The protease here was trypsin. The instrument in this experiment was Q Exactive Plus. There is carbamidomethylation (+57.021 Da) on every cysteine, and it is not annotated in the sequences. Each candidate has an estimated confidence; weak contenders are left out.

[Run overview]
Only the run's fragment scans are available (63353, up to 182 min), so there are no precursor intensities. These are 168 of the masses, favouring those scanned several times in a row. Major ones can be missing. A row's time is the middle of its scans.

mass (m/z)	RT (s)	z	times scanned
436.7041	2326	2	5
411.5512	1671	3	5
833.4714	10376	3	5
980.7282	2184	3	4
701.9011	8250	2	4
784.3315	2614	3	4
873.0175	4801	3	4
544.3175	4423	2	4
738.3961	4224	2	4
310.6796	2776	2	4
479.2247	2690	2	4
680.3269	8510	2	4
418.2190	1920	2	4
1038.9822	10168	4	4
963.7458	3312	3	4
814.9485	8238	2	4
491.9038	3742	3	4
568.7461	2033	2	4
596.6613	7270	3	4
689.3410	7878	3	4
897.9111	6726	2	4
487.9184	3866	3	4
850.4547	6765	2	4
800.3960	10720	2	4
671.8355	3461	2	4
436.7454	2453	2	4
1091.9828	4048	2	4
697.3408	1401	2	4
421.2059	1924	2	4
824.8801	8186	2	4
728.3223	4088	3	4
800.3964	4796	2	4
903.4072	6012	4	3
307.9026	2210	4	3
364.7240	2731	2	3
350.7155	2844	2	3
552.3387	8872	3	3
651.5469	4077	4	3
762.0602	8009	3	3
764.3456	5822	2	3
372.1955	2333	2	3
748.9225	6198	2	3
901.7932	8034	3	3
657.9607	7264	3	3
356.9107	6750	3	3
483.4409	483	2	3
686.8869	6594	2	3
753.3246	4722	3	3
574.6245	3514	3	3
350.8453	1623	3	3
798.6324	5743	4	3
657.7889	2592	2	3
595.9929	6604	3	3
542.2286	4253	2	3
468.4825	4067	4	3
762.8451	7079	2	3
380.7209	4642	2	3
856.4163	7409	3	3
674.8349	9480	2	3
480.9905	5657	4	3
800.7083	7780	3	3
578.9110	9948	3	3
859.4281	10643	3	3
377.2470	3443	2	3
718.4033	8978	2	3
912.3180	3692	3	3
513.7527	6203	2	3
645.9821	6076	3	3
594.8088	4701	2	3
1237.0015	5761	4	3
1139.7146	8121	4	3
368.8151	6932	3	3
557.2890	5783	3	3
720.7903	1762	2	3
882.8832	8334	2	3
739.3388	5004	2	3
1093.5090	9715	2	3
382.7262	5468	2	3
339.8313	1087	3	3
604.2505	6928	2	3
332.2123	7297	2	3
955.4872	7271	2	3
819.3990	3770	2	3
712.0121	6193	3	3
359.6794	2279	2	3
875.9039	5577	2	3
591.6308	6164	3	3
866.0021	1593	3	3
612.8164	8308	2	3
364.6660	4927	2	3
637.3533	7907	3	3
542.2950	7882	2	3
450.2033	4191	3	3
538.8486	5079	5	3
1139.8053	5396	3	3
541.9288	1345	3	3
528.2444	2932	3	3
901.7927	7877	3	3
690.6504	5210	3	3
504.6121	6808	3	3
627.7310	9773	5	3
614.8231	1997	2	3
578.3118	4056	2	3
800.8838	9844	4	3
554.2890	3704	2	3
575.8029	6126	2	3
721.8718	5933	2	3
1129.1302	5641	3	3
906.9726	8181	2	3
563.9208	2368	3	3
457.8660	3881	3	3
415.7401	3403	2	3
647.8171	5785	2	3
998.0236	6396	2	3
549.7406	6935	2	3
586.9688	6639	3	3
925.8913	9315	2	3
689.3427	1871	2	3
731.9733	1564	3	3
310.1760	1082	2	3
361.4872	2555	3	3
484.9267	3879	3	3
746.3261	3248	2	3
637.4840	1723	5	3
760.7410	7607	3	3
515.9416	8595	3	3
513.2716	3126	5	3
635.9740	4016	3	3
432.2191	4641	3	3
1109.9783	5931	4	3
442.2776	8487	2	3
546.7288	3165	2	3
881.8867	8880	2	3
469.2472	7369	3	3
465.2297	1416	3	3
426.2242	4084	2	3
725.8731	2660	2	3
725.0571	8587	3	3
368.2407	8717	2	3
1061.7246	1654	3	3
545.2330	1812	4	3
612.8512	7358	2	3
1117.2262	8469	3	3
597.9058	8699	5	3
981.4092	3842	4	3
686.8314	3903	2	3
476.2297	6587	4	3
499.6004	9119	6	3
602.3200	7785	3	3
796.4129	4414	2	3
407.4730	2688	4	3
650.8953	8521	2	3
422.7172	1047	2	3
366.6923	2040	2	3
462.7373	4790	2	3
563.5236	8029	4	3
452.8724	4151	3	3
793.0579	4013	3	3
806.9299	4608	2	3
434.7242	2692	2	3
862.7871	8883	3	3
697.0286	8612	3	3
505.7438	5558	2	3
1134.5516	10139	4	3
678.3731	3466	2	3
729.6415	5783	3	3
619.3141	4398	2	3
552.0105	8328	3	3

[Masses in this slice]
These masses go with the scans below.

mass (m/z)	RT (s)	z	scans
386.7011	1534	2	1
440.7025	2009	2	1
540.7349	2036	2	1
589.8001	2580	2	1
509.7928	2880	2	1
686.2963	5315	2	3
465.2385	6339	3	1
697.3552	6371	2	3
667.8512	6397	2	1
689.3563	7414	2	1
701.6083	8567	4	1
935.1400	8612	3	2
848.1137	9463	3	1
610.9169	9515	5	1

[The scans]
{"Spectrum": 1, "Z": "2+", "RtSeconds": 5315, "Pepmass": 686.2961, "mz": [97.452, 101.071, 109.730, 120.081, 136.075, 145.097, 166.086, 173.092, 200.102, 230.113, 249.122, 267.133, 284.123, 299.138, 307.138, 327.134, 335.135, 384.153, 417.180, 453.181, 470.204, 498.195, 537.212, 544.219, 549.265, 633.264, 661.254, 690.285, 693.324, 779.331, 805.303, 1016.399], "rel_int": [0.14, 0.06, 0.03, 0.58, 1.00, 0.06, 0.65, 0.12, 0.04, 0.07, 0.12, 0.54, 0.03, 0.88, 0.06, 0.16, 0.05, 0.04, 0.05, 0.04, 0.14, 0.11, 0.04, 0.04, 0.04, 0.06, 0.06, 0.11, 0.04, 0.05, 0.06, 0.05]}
Ion assignments: 166.086 -> y1 +F, 267.133 -> y2 +T, 327.134 -> b2 +YY, 384.153 -> b3 +G, 498.195 -> b5 +GG, 661.254 -> b6 +Y, 805.303 -> b8 +GS, 249.122 -> y2-H2O, 549.265 -> y5-H2O, 693.324 -> y7-H2O, 1016.399 -> b10-H2O, 299.138 -> a2, 470.204 -> a5, 633.264 -> a6, 145.097 -> int(AT-CO), 173.092 -> int(AT), 200.102 -> int(QA), 230.113 -> int(TQ), 335.135 -> int(YGGG), 101.071 -> imm Q, 120.081 -> imm F, 136.075 -> imm Y
Ranking: {"YYGGGYGSTQATF": 0.99}

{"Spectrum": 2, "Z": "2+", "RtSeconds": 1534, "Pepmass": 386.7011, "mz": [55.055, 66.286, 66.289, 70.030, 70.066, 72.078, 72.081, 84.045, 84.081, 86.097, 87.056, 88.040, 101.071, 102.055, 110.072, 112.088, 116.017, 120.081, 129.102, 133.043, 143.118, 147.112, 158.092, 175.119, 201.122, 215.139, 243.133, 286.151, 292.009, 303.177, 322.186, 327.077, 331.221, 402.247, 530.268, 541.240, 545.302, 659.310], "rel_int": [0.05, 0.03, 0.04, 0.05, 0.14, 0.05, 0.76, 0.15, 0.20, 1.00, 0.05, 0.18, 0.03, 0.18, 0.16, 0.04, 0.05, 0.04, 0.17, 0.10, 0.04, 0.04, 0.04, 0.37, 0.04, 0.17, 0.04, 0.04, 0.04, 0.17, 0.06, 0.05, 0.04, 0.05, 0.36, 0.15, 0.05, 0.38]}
Ion assignments: no ion series assigned
Ranking: none found

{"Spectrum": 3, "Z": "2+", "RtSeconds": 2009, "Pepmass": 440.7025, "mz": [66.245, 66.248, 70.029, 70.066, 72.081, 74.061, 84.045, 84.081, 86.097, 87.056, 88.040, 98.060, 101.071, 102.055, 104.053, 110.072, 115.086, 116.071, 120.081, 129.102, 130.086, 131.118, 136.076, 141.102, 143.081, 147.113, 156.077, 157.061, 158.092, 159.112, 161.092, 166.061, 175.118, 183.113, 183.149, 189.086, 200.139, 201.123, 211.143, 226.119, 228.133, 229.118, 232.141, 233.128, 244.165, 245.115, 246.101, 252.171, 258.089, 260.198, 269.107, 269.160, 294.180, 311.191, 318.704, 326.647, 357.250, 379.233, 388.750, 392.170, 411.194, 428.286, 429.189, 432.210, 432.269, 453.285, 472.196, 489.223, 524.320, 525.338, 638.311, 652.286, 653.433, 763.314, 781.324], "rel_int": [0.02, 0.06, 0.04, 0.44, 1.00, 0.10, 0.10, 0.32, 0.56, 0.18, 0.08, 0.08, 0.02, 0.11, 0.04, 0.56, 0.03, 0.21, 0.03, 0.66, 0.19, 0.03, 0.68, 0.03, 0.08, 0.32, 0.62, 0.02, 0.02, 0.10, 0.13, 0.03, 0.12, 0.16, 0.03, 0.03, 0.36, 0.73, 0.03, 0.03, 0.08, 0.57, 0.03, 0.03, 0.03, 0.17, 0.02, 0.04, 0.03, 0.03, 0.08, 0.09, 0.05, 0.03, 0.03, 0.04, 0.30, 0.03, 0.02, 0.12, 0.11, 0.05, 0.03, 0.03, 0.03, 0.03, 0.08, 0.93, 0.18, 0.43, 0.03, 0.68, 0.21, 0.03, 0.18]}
Ion assignments: 175.118 -> y1 +R, 232.141 -> y2 +G, 392.170 -> y3 +C, 489.223 -> y4 +P, 245.115 -> y4(2+), 652.286 -> y5 +Y, 326.647 -> y5(2+), 781.324 -> y6 +E, 229.118 -> b2 +VE, 158.092 -> y1-NH3, 472.196 -> y4-NH3, 763.314 -> y6-H2O, 201.123 -> a2, 258.089 -> int(PC), 70.066 -> imm P, 72.081 -> imm V, 84.045 -> imm E-H2O, 102.055 -> imm E, 136.076 -> imm Y
Ranking: {"VEYPCGR": 0.99}
Probably mixed in: NLKPAPIK, 2+, precursor 440.78. Ions: 147.113 -> y1, 228.133 -> b2, 260.198 -> y2, 357.250 -> y3, 428.286 -> y4, 524.320 -> b5, 525.338 -> y5, 653.433 -> y6

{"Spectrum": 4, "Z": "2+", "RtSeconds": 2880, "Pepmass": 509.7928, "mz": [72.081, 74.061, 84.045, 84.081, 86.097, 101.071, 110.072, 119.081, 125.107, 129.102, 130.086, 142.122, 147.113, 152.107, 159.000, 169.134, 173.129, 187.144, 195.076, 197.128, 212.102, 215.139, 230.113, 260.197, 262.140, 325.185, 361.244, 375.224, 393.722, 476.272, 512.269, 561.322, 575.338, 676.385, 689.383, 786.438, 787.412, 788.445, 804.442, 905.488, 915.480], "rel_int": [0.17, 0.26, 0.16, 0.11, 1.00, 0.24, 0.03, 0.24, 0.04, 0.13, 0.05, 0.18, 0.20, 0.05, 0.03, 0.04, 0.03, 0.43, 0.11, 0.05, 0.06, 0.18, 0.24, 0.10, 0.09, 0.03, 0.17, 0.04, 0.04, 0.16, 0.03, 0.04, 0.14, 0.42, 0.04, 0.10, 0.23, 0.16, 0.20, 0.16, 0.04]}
Ion assignments: 147.113 -> y1 +K, 260.197 -> y2 +L, 361.244 -> y3 +T, 476.272 -> y4 +D, 575.338 -> y5 +V, 676.385 -> y6 +T, 804.442 -> y7 +Q, 905.488 -> y8 +T, 215.139 -> b2 +LT, 129.102 -> y1-H2O, 130.086 -> y1-NH3, 786.438 -> y7-H2O, 787.412 -> y7-NH3, 393.722 -> y7-H2O(2+), 197.128 -> b2-H2O, 325.185 -> b3-H2O, 187.144 -> a2, 212.102 -> int(TQ-H2O), 230.113 -> int(TQ), 72.081 -> imm V, 74.061 -> imm T, 84.045 -> imm Q-NH3, 84.081 -> imm K-NH3, 86.097 -> imm L/I, 101.071 -> imm Q
Ranking: {"LTQTVDTLK": 0.99}

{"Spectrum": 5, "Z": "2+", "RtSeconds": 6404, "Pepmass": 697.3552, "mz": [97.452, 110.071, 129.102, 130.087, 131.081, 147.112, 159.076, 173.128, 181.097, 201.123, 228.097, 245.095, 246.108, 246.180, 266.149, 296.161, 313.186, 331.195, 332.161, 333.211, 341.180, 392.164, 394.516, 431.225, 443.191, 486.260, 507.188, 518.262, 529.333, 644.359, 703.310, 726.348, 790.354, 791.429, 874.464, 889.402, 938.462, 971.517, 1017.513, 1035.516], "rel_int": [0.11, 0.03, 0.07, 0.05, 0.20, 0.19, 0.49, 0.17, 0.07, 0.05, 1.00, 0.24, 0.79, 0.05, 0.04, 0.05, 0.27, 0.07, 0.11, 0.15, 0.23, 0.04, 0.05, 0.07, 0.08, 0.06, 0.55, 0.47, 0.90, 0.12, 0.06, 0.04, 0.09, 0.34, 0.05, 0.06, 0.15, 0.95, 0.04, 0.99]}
Ion assignments: 147.112 -> y1 +K, 246.180 -> y2 +V, 333.211 -> y3 +S, 529.333 -> y5 +PV, 644.359 -> y6 +D, 791.429 -> y7 +F, 938.462 -> y8 +M(+15.99), 1035.516 -> y9 +P, 518.262 -> y9(2+), 159.076 -> b2 +SA, 246.108 -> b3 +S, 129.102 -> y1-H2O, 130.087 -> y1-NH3, 874.464 -> y8-CH4SO, 971.517 -> y9-CH4SO, 1017.513 -> y9-H2O, 486.260 -> y9-CH4SO(2+), 228.097 -> b3-H2O, 341.180 -> b4-H2O, 131.081 -> a2, 173.128 -> int(SL-CO), 201.123 -> int(SL), 245.095 -> int(PM(+15.99)), 392.164 -> int(PM(+15.99)F), 507.188 -> int(PM(+15.99)FD), 703.310 -> int(PM(+15.99)FDPV)
Ranking: {"SASLPM(+15.99)FDPVSVK": 0.99}

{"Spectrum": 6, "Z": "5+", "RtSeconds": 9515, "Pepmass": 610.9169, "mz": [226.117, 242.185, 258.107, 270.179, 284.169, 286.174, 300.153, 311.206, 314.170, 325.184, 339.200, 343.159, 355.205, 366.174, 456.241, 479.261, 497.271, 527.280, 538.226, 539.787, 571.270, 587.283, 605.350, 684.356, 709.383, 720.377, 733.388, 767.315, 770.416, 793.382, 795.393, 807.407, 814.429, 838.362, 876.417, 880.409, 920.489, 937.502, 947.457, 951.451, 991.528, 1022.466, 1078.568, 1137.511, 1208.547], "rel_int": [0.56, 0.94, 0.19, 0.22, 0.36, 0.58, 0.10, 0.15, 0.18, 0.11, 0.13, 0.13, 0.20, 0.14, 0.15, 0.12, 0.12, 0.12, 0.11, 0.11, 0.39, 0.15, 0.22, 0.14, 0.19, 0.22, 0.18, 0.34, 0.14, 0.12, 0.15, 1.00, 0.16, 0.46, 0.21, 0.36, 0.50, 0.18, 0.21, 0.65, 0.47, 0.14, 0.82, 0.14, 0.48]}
Ion assignments: no ion series assigned
Ranking: no confident match

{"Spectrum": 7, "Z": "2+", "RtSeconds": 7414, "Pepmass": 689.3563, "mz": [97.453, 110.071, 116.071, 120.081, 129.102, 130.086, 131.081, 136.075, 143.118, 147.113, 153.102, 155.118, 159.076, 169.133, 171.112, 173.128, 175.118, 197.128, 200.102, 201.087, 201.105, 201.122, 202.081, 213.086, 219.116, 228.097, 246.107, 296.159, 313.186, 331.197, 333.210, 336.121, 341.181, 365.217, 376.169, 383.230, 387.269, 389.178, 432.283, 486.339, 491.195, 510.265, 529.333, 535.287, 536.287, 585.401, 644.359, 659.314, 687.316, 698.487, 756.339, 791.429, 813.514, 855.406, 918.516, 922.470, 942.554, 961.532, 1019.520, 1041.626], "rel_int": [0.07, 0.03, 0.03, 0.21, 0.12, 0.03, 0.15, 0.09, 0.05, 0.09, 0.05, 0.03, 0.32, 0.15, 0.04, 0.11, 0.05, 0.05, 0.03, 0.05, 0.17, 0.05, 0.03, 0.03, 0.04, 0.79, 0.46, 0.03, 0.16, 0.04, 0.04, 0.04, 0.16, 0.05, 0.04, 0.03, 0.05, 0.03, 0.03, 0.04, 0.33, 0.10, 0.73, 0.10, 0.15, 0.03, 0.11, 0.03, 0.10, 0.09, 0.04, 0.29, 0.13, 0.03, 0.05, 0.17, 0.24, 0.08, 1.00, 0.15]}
Against scan 5, the neutral mass is about 16.00 Da lighter. Shared peaks include that scan's b2, b3, y1, y3, y5, y6 and y7. Shifted by that mass, divided by the ion's charge: scan 5's y8 to 922.470, y9 to 1019.520, y9(2+) to 510.265.
Ion assignments: 147.113 -> y1 +K, 333.210 -> y3 +SV, 432.283 -> y4 +V, 529.333 -> y5 +P, 644.359 -> y6 +D, 791.429 -> y7 +F, 922.470 -> y8 +M, 1019.520 -> y9 +P, 510.265 -> y9(2+), 159.076 -> b2 +SA, 246.107 -> b3 +S, 129.102 -> y1-H2O, 130.086 -> y1-NH3, 228.097 -> b3-H2O, 341.181 -> b4-H2O, 131.081 -> a2, 169.133 -> int(PV-CO), 173.128 -> int(SL-CO), 197.128 -> int(PV), 201.122 -> int(SL), 213.086 -> int(DP), 376.169 -> int(PMF), 383.230 -> int(PVSV), 491.195 -> int(PMFD), 687.316 -> int(PMFDPV), 120.081 -> imm F
Ranking: {"SASLPMFDPVSVK": 0.99}

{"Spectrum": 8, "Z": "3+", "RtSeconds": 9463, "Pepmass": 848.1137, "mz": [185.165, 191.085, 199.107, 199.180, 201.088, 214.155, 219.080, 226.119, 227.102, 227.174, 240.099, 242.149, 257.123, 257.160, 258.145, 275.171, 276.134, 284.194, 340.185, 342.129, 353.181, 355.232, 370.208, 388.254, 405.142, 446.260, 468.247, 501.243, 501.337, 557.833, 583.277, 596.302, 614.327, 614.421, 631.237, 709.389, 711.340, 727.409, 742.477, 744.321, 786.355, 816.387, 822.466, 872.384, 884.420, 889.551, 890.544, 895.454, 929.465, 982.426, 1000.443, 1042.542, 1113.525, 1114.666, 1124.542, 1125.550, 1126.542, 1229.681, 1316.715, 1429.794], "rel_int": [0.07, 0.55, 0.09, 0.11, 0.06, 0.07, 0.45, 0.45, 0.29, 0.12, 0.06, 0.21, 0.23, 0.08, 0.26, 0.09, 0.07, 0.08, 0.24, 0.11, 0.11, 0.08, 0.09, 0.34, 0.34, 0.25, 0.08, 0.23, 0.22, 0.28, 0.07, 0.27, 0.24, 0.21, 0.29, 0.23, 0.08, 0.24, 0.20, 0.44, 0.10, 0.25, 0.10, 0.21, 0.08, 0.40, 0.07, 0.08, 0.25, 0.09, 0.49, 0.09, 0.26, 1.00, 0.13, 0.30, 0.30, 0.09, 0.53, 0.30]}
Ion assignments: 275.171 -> y2 +QK, 388.254 -> y3 +L, 501.337 -> y4 +I, 614.421 -> y5 +I, 742.477 -> y6 +Q, 889.551 -> y7 +F, 1114.666 -> y9 +PQ, 557.833 -> y9(2+), 1229.681 -> y10 +D, 1316.715 -> y11 +S, 1429.794 -> y12 +I, 219.080 -> b2 +SM, 405.142 -> b4 +AD, 631.237 -> b6 +PE, 744.321 -> b7 +I, 872.384 -> b8 +Q, 1000.443 -> b9 +Q, 1113.525 -> b10 +I, 257.160 -> y2-H2O, 258.145 -> y2-NH3, 982.426 -> b9-H2O, 191.085 -> a2, 199.107 -> int(PE-CO), 199.180 -> int(II-CO), 214.155 -> int(IQ-CO), 226.119 -> int(PQ), 227.102 -> int(PE), 227.174 -> int(II), 242.149 -> int(IQ), 257.123 -> int(QQ), 276.134 -> int(QF), 340.185 -> int(PEI), 342.129 -> int(DPE), 355.232 -> int(QII), 370.208 -> int(IQQ), 468.247 -> int(PEIQ), 501.243 -> int(PQFQ), 596.302 -> int(PEIQQ), 614.327 -> int(PQFQI), 709.389 -> int(PEIQQI), 727.409 -> int(PQFQII)
Ranking: {"SMADPEIQQIISDPQFQIILQK": 0.99}

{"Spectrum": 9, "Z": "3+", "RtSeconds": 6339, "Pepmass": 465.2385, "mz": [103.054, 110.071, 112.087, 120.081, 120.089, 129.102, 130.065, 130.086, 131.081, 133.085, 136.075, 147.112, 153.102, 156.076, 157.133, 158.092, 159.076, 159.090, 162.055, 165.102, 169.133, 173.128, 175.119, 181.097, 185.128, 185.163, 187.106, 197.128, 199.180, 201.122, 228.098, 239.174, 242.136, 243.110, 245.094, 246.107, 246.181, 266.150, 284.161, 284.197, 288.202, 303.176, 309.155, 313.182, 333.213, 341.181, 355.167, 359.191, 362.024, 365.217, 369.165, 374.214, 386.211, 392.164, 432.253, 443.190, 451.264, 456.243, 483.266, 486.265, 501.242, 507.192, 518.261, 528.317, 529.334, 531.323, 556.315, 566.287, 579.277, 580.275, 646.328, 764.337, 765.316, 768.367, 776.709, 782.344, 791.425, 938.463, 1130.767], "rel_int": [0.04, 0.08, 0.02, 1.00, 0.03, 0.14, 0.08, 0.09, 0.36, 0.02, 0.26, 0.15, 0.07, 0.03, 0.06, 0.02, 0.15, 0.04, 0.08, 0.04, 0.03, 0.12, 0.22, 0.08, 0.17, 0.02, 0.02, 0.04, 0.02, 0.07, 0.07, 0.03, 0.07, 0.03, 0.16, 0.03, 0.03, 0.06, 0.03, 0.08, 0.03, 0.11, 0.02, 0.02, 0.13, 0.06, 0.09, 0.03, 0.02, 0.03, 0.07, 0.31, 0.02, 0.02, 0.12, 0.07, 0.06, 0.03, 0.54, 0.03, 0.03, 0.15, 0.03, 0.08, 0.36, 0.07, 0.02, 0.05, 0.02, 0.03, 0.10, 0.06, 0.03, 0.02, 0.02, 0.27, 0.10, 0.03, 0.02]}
Same neutral mass as scan 5, in a different charge state. Recurring here: scan 5's b3, y1, y2, y3, y5, y7, y8 and y9(2+).
Ion assignments: 147.112 -> y1 +K, 246.181 -> y2 +V, 333.213 -> y3 +S, 529.334 -> y5 +PV, 791.425 -> y7 +FD, 938.463 -> y8 +M(+15.99), 518.261 -> y9(2+) +P, 159.076 -> b2 +SA, 246.107 -> b3 +S, 359.191 -> b4 +L, 456.243 -> b5 +P, 129.102 -> y1-H2O, 130.086 -> y1-NH3, 486.265 -> y9-CH4SO(2+), 566.287 -> y10-NH3(2+), 228.098 -> b3-H2O, 341.181 -> b4-H2O, 131.081 -> a2, 266.150 -> int(PVS-H2O), 284.161 -> int(PVS), 392.164 -> int(PM(+15.99)F), 507.192 -> int(PM(+15.99)FD), 120.081 -> imm F
Ranking: {"SASLPM(+15.99)FDPVSVK": 0.99}

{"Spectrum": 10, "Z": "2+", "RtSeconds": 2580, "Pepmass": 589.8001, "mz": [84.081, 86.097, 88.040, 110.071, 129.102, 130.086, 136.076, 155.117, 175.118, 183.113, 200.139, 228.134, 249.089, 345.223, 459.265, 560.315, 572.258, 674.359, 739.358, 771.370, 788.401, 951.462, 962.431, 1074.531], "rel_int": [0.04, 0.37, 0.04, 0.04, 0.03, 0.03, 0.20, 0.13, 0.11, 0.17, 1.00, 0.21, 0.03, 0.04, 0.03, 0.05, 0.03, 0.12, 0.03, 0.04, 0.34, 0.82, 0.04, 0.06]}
Ion assignments: 175.118 -> y1 +R, 345.223 -> y3 +AV, 459.265 -> y4 +N, 560.315 -> y5 +T, 674.359 -> y6 +N, 788.401 -> y7 +N, 951.462 -> y8 +Y, 228.134 -> b2 +NI, 771.370 -> y7-NH3, 200.139 -> a2, 86.097 -> imm L/I, 136.076 -> imm Y
Ranking: {"NIYNNTNAVR": 0.99}

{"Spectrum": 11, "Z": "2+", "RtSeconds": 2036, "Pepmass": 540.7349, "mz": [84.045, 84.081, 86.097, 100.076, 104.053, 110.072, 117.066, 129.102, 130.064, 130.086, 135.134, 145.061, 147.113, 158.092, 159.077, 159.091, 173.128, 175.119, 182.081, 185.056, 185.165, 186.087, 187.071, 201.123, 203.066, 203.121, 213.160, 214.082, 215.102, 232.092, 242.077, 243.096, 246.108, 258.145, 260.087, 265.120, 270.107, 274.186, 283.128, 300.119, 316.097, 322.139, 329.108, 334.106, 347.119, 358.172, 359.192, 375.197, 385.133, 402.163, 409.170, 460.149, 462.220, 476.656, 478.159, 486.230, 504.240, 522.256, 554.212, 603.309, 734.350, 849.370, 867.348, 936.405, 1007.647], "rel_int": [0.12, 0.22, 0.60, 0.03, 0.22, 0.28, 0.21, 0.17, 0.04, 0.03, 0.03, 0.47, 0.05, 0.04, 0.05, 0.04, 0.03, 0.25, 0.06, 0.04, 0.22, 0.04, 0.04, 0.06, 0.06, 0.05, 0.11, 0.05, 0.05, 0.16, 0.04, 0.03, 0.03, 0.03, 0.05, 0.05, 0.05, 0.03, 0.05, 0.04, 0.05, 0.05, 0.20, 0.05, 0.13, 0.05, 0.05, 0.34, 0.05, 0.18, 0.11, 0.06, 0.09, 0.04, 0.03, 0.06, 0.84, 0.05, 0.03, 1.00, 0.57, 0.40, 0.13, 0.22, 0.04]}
Ion assignments: 175.119 -> y1 +R, 375.197 -> y3 +AE, 504.240 -> y4 +E, 603.309 -> y5 +V, 734.350 -> y6 +M, 849.370 -> y7 +D, 936.405 -> y8 +S, 145.061 -> b2 +SG, 232.092 -> b3 +S, 347.119 -> b4 +D, 478.159 -> b5 +M, 158.092 -> y1-NH3, 358.172 -> y3-NH3, 486.230 -> y4-H2O, 214.082 -> b3-H2O, 329.108 -> b4-H2O, 460.149 -> b5-H2O, 117.066 -> a2, 185.056 -> int(SD-H2O), 203.066 -> int(SD), 242.077 -> int(GSD-H2O), 260.087 -> int(GSD), 316.097 -> int(SDM-H2O), 334.106 -> int(SDM), 84.045 -> imm E-H2O, 104.053 -> imm M
Ranking: {"SGSDMVEAER": 0.99}

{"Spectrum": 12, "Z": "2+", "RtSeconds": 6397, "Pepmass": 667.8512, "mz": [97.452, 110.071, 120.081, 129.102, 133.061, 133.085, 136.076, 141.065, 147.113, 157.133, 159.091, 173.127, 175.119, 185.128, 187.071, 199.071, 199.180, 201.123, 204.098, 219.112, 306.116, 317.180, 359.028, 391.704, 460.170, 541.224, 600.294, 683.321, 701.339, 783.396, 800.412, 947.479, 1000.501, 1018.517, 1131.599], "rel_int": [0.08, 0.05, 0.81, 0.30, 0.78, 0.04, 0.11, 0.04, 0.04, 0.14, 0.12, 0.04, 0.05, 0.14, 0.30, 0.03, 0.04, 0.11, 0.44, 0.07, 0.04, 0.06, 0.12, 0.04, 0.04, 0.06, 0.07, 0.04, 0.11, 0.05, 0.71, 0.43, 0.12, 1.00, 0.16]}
Ion assignments: 133.061 -> y1 +N, 204.098 -> y2 +A, 317.180 -> y3 +L, 600.294 -> b5, 701.339 -> b6 +T, 800.412 -> b7 +V, 947.479 -> b8 +F, 1018.517 -> b9 +A, 1131.599 -> b10 +L, 187.071 -> y2-NH3, 391.704 -> b7-H2O(2+), 1000.501 -> b9-H2O, 157.133 -> int(AL-CO), 173.127 -> int(TV-CO), 185.128 -> int(AL), 201.123 -> int(TV), 219.112 -> int(FA), 120.081 -> imm F
Ranking: {"KLDQDTVFALAN": 0.99}

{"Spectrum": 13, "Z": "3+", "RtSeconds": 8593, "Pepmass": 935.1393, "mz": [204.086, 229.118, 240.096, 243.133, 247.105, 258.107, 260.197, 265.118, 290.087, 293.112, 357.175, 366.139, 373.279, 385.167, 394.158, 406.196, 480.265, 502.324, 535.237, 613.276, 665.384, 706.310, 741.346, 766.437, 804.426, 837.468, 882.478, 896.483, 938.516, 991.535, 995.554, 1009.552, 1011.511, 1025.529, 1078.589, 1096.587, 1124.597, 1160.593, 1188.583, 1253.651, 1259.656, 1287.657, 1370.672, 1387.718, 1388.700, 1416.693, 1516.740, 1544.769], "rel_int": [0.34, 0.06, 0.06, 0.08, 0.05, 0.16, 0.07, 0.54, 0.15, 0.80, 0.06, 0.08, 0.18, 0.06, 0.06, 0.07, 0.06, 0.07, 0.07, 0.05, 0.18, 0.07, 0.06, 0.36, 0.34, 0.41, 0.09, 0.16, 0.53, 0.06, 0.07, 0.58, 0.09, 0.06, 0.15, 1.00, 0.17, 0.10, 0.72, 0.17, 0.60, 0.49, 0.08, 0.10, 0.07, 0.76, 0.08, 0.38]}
Ion assignments: 260.197 -> y2 +LK, 373.279 -> y3 +L, 502.324 -> y4 +E, 665.384 -> y5 +Y, 766.437 -> y6 +T, 837.468 -> y7 +A, 938.516 -> y8 +T, 1009.552 -> y9 +A, 1096.587 -> y10 +S, 1259.656 -> y11 +Y, 1387.718 -> y12 +Q, 1516.740 -> y13 +E, 293.112 -> b2 +YE, 406.196 -> b3 +L, 535.237 -> b4 +E, 804.426 -> b6 +LR, 1188.583 -> b10, 1287.657 -> b11 +V, 1416.693 -> b12 +E, 1544.769 -> b13 +Q, 991.535 -> y9-H2O, 1370.672 -> y12-NH3, 265.118 -> a2, 1160.593 -> a10, 1388.700 -> a12, 229.118 -> int(EV), 240.096 -> int(EQ-H2O), 243.133 -> int(EL), 258.107 -> int(EQ), 357.175 -> int(VEQ), 385.167 -> int(PTGE), 394.158 -> int(TYE)
Ranking: {"YELELRPTGEVEQYSATATYELLK": 0.99}

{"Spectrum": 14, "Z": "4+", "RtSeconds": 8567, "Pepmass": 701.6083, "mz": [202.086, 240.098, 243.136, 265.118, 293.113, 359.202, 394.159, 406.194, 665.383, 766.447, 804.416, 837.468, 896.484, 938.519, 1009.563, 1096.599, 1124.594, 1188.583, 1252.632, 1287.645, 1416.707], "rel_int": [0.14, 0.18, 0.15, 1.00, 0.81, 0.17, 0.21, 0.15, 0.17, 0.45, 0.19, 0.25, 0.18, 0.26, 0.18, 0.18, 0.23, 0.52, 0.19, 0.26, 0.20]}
Same neutral mass as scan 13, in a different charge state and at about the same time. Recurring here: scan 13's b11, b12, y5, y6, y7, y8, y9 and y10.
Ion assignments: 665.383 -> y5, 766.447 -> y6 +T, 837.468 -> y7 +A, 938.519 -> y8 +T, 1009.563 -> y9 +A, 1096.599 -> y10 +S, 293.113 -> b2 +YE, 406.194 -> b3 +L, 804.416 -> b6 +ELR, 1188.583 -> b10, 1287.645 -> b11 +V, 1416.707 -> b12 +E, 265.118 -> a2, 394.159 -> int(TYE)
Ranking: {"YELELRPTGEVEQYSATATYELLK": 0.99}

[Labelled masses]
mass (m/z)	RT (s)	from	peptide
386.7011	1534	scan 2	unknown
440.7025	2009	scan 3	VEYPCGR
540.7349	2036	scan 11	SGSDMVEAER
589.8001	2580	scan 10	NIYNNTNAVR
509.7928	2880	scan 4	LTQTVDTLK
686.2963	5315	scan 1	YYGGGYGSTQATF
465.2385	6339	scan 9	SASLPM(+15.99)FDPVSVK
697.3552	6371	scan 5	SASLPM(+15.99)FDPVSVK
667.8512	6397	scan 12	KLDQDTVFALAN
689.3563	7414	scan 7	SASLPMFDPVSVK
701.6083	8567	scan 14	YELELRPTGEVEQYSATATYELLK
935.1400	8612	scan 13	YELELRPTGEVEQYSATATYELLK
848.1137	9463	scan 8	SMADPEIQQIISDPQFQIILQK
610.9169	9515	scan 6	unknown